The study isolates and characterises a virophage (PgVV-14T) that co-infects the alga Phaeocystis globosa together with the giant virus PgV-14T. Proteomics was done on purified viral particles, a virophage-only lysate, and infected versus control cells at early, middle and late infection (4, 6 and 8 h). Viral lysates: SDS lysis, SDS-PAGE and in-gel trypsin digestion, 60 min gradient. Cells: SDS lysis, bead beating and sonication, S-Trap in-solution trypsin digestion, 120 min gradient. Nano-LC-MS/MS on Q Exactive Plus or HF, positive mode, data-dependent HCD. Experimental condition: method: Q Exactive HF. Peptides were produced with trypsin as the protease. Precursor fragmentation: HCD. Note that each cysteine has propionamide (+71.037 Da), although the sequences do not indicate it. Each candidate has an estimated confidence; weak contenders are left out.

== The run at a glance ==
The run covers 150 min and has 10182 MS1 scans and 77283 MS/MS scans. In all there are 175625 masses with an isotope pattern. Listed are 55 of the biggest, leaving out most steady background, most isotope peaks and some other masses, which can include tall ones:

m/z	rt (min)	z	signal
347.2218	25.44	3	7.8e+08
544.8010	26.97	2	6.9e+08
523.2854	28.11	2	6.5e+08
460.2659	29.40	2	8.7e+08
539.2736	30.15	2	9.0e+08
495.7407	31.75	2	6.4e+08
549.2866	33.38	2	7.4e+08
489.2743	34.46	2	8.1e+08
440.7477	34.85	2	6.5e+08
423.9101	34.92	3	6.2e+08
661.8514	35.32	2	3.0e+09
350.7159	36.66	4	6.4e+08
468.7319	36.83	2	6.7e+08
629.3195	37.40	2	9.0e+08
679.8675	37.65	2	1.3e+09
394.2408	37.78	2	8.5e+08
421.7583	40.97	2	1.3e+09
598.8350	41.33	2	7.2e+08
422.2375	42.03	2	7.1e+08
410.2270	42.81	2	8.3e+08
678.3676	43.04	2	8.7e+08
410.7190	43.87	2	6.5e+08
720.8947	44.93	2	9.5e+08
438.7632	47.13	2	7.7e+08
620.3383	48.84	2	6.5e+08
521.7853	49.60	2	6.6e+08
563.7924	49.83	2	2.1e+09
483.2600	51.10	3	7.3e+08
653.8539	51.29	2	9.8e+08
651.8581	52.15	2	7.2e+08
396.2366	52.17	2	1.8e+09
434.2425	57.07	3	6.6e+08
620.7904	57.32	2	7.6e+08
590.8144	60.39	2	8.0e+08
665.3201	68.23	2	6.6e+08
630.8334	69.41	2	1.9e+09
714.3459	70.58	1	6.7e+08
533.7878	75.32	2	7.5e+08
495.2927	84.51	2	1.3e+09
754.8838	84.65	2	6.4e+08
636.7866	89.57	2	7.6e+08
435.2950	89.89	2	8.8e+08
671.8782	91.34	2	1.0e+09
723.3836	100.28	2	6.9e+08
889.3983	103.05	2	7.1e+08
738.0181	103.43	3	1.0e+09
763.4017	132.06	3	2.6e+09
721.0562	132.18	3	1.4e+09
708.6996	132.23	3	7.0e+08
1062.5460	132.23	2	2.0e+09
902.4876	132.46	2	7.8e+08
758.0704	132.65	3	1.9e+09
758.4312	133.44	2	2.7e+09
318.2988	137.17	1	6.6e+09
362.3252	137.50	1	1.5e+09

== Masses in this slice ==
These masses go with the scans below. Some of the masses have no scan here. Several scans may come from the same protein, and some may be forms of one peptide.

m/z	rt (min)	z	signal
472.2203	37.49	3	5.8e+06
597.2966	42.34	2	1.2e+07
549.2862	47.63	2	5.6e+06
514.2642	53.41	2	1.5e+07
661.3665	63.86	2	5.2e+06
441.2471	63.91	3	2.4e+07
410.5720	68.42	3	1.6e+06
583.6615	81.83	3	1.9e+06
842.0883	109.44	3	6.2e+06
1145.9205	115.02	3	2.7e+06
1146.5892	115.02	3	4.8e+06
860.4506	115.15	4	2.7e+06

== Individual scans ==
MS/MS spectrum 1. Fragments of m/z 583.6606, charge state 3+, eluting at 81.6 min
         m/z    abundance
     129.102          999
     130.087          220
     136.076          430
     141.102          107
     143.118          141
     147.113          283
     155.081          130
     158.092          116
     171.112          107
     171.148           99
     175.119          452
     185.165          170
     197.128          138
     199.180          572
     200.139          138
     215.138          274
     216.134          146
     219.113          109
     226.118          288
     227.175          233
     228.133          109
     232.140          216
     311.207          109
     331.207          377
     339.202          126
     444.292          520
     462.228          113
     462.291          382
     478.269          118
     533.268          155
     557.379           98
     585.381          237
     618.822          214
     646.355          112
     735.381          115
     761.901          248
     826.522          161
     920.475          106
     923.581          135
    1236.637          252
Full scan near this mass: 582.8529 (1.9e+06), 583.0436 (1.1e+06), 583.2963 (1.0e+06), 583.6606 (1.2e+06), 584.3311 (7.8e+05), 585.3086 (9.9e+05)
Possible identities: {"LIASKPFQDFRDIAK": "uncertain"}
Peak labels:
- 129.102: y1-H2O
- 130.087: y1-NH3
- 147.113: y1
- 199.180: a2
- 200.139: y2-H2O
- 227.175: b2
- 618.822: y10^2+
- 761.901: y13^2+
- 1236.637: y10

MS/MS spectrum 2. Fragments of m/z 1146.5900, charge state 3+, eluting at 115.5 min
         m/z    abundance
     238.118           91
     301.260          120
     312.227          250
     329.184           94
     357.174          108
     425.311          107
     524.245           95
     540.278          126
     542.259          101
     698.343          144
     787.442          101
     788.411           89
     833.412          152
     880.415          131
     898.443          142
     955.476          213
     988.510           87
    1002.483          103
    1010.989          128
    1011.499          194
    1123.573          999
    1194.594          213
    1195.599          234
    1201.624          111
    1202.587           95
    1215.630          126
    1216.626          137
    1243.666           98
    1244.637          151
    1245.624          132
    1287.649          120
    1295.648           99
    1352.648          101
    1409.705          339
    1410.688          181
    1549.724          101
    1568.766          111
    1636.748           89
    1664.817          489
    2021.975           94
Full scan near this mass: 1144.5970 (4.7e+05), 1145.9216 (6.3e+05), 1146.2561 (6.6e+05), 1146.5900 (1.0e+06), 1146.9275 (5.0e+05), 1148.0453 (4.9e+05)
Possible identities: {"VIVIYNDNGQVSLPTGTPSAGGTAPAGSLSAYTTR at M+2": "probable"}
Peak labels:
- 312.227: b3
- 357.174: internal-PTGT
- 425.311: b4
- 540.278: y4
- 698.343: y6
- 898.443: y8
- 955.476: y9
- 988.510: b9
- 1002.483: y22-NH3^2+
- 1010.989: y22^2+
- 1011.499: y22^2+ isotope
- 1123.573: y11
- 1194.594: y12
- 1195.599: y12 isotope
- 1215.630: b11
- 1216.626: b11 isotope
- 1244.637: y27-NH3^2+
- 1295.648: y13
- 1352.648: y14
- 1409.705: y15
- 1549.724: y17-H2O
- 1664.817: y18

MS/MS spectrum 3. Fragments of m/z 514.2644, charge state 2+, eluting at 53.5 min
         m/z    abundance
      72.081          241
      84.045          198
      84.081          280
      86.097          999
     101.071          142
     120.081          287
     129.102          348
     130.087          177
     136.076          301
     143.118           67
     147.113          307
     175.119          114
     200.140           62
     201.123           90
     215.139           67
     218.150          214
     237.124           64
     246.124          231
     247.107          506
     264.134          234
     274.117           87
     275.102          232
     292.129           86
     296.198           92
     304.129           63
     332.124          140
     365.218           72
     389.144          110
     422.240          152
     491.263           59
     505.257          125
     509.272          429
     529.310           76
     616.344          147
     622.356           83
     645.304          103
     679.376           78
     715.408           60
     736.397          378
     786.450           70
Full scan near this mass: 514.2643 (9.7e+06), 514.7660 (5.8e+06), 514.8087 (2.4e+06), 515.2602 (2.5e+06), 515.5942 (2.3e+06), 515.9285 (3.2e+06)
Possible identities: {"QYGGLSGFAK": "secure"}
Peak labels:
- 84.045: immonium Q-NH3
- 84.081: immonium K-NH3
- 86.097: immonium L/I
- 101.071: a1
- 120.081: immonium F
- 129.102: y1-H2O
- 130.087: y1-NH3
- 136.076: immonium Y
- 147.113: y1
- 200.140: y2-H2O
- 201.123: y2-NH3
- 218.150: y2
- 264.134: a2
- 274.117: b2-H2O
- 275.102: b2-NH3
- 292.129: b2
- 332.124: b3-NH3
- 365.218: y3
- 389.144: b4-NH3
- 422.240: y4
- 491.263: y5-H2O
- 505.257: precursor-H2O^2+
- 509.272: y5
- 622.356: y6
- 645.304: b7-H2O
- 679.376: y7
- 736.397: y8

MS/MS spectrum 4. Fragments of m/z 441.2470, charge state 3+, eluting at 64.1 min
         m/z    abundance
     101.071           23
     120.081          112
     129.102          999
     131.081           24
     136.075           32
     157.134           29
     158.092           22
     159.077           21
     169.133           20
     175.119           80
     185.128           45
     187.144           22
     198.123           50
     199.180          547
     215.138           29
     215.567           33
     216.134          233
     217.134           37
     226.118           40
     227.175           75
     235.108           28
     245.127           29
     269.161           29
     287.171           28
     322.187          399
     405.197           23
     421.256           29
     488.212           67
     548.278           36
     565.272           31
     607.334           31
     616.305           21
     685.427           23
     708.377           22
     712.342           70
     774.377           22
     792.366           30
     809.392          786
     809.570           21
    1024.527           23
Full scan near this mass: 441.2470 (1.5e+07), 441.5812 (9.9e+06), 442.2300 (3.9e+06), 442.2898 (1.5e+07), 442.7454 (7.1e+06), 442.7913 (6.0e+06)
Possible identities: {"LIASKPFQDFR": "secure"}
Peak labels:
- 101.071: immonium Q
- 120.081: immonium F
- 131.081: internal-AS-CO
- 157.134: internal-IA-CO
- 158.092: y1-NH3
- 159.077: internal-AS
- 175.119: y1
- 185.128: internal-IA
- 198.123: internal-SK-H2O
- 199.180: a2
- 216.134: internal-SK
- 217.134: internal-PF-CO
- 227.175: b2
- 245.127: internal-PF
- 269.161: internal-ASK-H2O
- 287.171: internal-ASK
- 322.187: y2
- 405.197: y6^2+
- 488.212: internal-PFQD
- 548.278: y9^2+
- 565.272: y4
- 712.342: y5
- 792.366: y6-NH3
- 809.392: y6
- 1024.527: y8

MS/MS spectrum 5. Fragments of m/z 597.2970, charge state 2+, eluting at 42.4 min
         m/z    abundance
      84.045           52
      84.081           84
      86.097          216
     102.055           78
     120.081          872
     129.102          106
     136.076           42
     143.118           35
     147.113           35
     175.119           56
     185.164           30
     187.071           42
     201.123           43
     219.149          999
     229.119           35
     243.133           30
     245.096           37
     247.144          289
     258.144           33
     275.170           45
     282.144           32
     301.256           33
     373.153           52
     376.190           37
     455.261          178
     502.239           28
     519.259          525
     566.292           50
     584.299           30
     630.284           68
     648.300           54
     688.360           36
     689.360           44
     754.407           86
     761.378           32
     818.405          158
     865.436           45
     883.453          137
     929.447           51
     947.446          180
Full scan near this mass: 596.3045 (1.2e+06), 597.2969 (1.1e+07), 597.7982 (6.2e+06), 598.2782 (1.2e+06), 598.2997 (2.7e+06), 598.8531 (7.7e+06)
Possible identities: {"FVEGLEPM(ox)QK": "secure"}
Peak labels:
- 84.045: immonium E-H2O
- 84.081: immonium K-NH3
- 86.097: immonium L/I
- 102.055: immonium E
- 120.081: immonium F
- 129.102: y1-H2O
- 147.113: y1
- 187.071: internal-EG
- 201.123: internal-VE-CO
- 219.149: a2
- 229.119: internal-VE
- 243.133: internal-LE
- 245.096: internal-PM(ox)
- 247.144: b2
- 258.144: y2-NH3
- 275.170: y2
- 373.153: internal-PM(ox)Q
- 376.190: b3
- 455.261: y4-CH4SO
- 519.259: y4
- 584.299: y5-CH4SO
- 630.284: y5-H2O
- 648.300: y5
- 754.407: y7-CH4SO
- 761.378: y6
- 818.405: y7
- 883.453: y8-CH4SO
- 929.447: y8-H2O
- 947.446: y8

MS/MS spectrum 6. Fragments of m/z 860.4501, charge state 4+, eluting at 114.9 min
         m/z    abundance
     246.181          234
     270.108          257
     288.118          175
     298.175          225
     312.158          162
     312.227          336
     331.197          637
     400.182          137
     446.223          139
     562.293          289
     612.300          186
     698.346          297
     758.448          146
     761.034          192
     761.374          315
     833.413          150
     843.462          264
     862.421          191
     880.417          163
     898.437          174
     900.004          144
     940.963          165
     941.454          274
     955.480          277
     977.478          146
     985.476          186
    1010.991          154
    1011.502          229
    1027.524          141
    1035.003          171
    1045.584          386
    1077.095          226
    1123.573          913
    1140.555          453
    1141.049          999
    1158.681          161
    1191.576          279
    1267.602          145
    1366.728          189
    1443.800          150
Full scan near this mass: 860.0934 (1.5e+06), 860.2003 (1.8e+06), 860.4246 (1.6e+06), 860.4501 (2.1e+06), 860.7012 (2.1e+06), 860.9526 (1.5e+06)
Possible identities: {"VIVIYNDNGQVSLPTGTPSAGGTAPAGSLSAYTTR at M+3": "uncertain", "VIVIYNDN(deam)GQVSLPTGTPSAGGTAPAGSLSAYTTR at M+2": "outside chance"}
Either deamidation, or the instrument picked a heavier isotope.
Peak labels (best match):
- 298.175: internal-SLP
- 312.227: b3
- 562.293: y11^2+
- 698.346: y6
- 955.480: y9
- 1010.991: y22^2+
- 1123.573: y11

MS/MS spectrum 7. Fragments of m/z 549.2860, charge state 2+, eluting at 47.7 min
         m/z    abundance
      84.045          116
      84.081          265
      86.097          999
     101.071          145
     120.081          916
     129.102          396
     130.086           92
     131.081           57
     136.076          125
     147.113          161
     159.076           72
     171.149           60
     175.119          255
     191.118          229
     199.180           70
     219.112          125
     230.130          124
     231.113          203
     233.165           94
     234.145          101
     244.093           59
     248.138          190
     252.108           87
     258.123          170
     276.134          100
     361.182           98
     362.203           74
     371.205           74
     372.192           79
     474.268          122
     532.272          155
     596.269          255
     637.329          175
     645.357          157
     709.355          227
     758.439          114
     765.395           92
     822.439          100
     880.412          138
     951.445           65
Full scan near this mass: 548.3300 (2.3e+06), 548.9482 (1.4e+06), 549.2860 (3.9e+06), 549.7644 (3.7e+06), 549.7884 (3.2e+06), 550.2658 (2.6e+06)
Possible identities: {"QFILSM(ox)GASK": "secure"}
Peak labels:
- 84.045: immonium Q-NH3
- 84.081: immonium K-NH3
- 86.097: immonium L/I
- 101.071: a1
- 120.081: immonium F
- 129.102: y1-H2O
- 130.086: y1-NH3
- 131.081: internal-AS-CO
- 147.113: y1
- 159.076: internal-AS
- 234.145: y2
- 248.138: a2
- 258.123: b2-H2O
- 276.134: b2
- 362.203: y4
- 371.205: b3-H2O
- 372.192: b3-NH3
- 532.272: y6-CH4SO
- 596.269: y6
- 645.357: y7-CH4SO
- 709.355: y7
- 758.439: y8-CH4SO
- 822.439: y8
Probable co-eluting peptide: FADQYIADR, 2+, precursor 549.76. Ions: y1 175.119, b2 219.112, y3 361.182, y4 474.268, y5 637.329, y7 880.412

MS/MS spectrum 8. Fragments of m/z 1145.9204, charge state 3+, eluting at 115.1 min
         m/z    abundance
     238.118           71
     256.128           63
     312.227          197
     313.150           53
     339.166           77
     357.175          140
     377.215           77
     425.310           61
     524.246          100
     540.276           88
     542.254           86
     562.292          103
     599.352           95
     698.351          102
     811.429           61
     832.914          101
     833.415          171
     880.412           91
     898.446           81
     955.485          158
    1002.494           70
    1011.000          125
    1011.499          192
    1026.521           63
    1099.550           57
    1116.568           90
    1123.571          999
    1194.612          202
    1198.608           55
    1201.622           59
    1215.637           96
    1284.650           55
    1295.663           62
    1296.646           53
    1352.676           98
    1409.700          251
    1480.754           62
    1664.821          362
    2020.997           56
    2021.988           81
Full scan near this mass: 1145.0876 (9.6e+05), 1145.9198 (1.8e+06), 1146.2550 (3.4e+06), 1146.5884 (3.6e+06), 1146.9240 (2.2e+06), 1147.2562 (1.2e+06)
Possible identities: {"VIVIYNDNGQVSLPTGTPSAGGTAPAGSLSAYTTR": "secure"}
Peak labels:
- 238.118: internal-PTG-H2O
- 256.128: internal-PTG
- 312.227: b3
- 313.150: internal-PSAG
- 357.175: internal-PTGT
- 377.215: y3
- 425.310: b4
- 540.276: y4
- 562.292: y11^2+
- 698.351: y6
- 811.429: y7
- 832.914: y18^2+
- 833.415: y18^2+ isotope
- 955.485: y9
- 1002.494: y22-NH3^2+
- 1011.000: y22^2+
- 1011.499: y22^2+ isotope
- 1026.521: y10
- 1099.550: b10-NH3
- 1116.568: b10
- 1123.571: y11
- 1194.612: y12
- 1198.608: b11-NH3
- 1215.637: b11
- 1284.650: b12-H2O
- 1295.663: y13
- 1352.676: y14
- 1409.700: y15
- 1480.754: y16
- 1664.821: y18
- 2020.997: y22
- 2021.988: y22 isotope

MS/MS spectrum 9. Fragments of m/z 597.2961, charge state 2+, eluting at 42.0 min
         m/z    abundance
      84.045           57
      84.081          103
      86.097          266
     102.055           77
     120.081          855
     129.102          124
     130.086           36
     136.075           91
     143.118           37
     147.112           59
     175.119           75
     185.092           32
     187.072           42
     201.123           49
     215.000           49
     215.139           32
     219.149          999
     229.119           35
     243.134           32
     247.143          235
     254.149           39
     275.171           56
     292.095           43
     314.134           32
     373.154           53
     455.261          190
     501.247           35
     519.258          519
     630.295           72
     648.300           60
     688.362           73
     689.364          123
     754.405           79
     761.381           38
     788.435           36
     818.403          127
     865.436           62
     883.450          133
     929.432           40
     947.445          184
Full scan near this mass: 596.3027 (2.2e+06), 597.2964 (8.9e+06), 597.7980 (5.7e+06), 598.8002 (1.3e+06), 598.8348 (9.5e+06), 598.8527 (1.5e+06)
Same precursor as scan 5 and at about the same time. The peaks in common include that scan's b2, y1, y2, y4, y5, y6, y7 and y8.
Possible identities: {"FVEGLEPM(ox)QK": "secure"}
Peak labels:
- 84.045: immonium E-H2O
- 84.081: immonium K-NH3
- 86.097: immonium L/I
- 102.055: immonium E
- 120.081: immonium F
- 129.102: y1-H2O
- 130.086: y1-NH3
- 147.112: y1
- 187.072: internal-EG
- 201.123: internal-VE-CO
- 215.139: internal-LE-CO
- 219.149: a2
- 229.119: internal-VE
- 243.134: internal-LE
- 247.143: b2
- 275.171: y2
- 373.154: internal-PM(ox)Q
- 455.261: y4-CH4SO
- 501.247: y4-H2O
- 519.258: y4
- 630.295: y5-H2O
- 648.300: y5
- 754.405: y7-CH4SO
- 761.381: y6
- 818.403: y7
- 883.450: y8-CH4SO
- 929.432: y8-H2O
- 947.445: y8

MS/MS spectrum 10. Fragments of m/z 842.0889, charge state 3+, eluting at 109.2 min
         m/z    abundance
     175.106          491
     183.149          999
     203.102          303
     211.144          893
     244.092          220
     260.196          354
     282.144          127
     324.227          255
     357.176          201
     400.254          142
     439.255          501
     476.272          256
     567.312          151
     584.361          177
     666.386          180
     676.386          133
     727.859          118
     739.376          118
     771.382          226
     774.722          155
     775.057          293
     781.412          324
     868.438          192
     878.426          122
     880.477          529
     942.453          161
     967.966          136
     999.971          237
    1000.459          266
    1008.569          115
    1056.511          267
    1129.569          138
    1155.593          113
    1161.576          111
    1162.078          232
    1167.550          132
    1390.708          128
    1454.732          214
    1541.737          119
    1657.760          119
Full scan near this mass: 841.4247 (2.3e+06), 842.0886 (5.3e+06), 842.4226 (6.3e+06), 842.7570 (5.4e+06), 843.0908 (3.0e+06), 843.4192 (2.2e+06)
Possible identities: {"TTPLLDQ(deam)VDTPSDMKGFSISELK at M+1": "favoured", "TTPLLDQVDTPSDMKGFSISELK at M+2": "outside chance"}
Either deamidation, or the instrument picked a heavier isotope.
Peak labels (best match):
- 175.106: a2
- 203.102: b2
- 260.196: y2
- 282.144: b3-H2O
- 324.227: internal-PLL
- 439.255: internal-PLLD
- 476.272: y4
- 676.386: y6
- 868.438: y16-H2O^2+
- 880.477: y8
- 1008.569: y9

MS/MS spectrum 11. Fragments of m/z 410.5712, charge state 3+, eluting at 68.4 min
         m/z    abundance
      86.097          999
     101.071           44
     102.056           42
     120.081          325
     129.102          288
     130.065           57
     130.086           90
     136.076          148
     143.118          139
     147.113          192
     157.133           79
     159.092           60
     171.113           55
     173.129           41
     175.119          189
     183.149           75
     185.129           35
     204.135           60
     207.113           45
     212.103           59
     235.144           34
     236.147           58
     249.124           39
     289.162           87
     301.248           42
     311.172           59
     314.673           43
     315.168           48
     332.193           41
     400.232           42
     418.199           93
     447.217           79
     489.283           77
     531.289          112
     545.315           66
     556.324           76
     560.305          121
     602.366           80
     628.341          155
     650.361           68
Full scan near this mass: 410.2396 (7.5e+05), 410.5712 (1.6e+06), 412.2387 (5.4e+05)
Possible identities: {"KLQWIIDQGK at M+1": "probable"}
Peak labels:
- 86.097: immonium L/I
- 101.071: immonium Q
- 129.102: y1-H2O
- 130.086: y1-NH3
- 147.113: y1
- 159.092: immonium W
- 204.135: y2
- 315.168: y3-NH3
- 332.193: y3
- 447.217: y4
- 556.324: b4
- 560.305: y5

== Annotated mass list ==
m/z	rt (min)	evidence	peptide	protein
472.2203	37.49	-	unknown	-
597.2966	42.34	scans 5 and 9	FVEGLEPM(ox)QK	glutamate--tRNA ligase (A0A7S0EDY5)
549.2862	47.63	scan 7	QFILSM(ox)GASK	glutamate--tRNA ligase (A0A7S0EDY5)
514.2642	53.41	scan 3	QYGGLSGFAK	1-deoxy-D-xylulose-5-phosphate synthase (A0A7S0HD10)
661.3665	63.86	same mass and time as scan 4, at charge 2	LIASKPFQDFR	1-deoxy-D-xylulose-5-phosphate synthase (A0A7S0HD10)
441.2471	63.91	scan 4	LIASKPFQDFR	1-deoxy-D-xylulose-5-phosphate synthase (A0A7S0HD10)
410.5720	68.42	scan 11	KLQWIIDQGK at M+1	glutamate--tRNA ligase (A0A7S0EDY5)
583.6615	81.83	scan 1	LIASKPFQDFRDIAK (uncertain)	1-deoxy-D-xylulose-5-phosphate synthase (A0A7S0HD10), if the peptide is right
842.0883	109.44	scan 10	TTPLLDQ(deam)VDTPSDMKGFSISELK at M+1 (uncertain)	1-deoxy-D-xylulose-5-phosphate synthase (A0A7S0HD10)
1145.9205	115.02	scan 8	VIVIYNDNGQVSLPTGTPSAGGTAPAGSLSAYTTR	1-deoxy-D-xylulose-5-phosphate synthase (A0A7S0HD10)
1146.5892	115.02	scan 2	VIVIYNDNGQVSLPTGTPSAGGTAPAGSLSAYTTR at M+2	1-deoxy-D-xylulose-5-phosphate synthase (A0A7S0HD10)
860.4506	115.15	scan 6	VIVIYNDNGQVSLPTGTPSAGGTAPAGSLSAYTTR at M+3 (only a guess)	1-deoxy-D-xylulose-5-phosphate synthase (A0A7S0HD10), if the peptide is right

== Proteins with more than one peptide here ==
- Scans 2, 3, 4, 8 and 10: 4 peptides of 1-deoxy-D-xylulose-5-phosphate synthase (PANT1444_LOCUS1843, A0A7S0HD10, Phaeocystis antarctica). These scans cover residues 50-72, 143-152 and 219-264 of its 727 residues. Scans 1 and 6 may belong here too.
- Scans 5, 7, 9 and 11: 3 peptides of glutamate--tRNA ligase (PANT1444_LOCUS6852, A0A7S0EDY5, Phaeocystis antarctica). These scans cover residues 96-105, 371-380 and 407-416 of its 598 residues.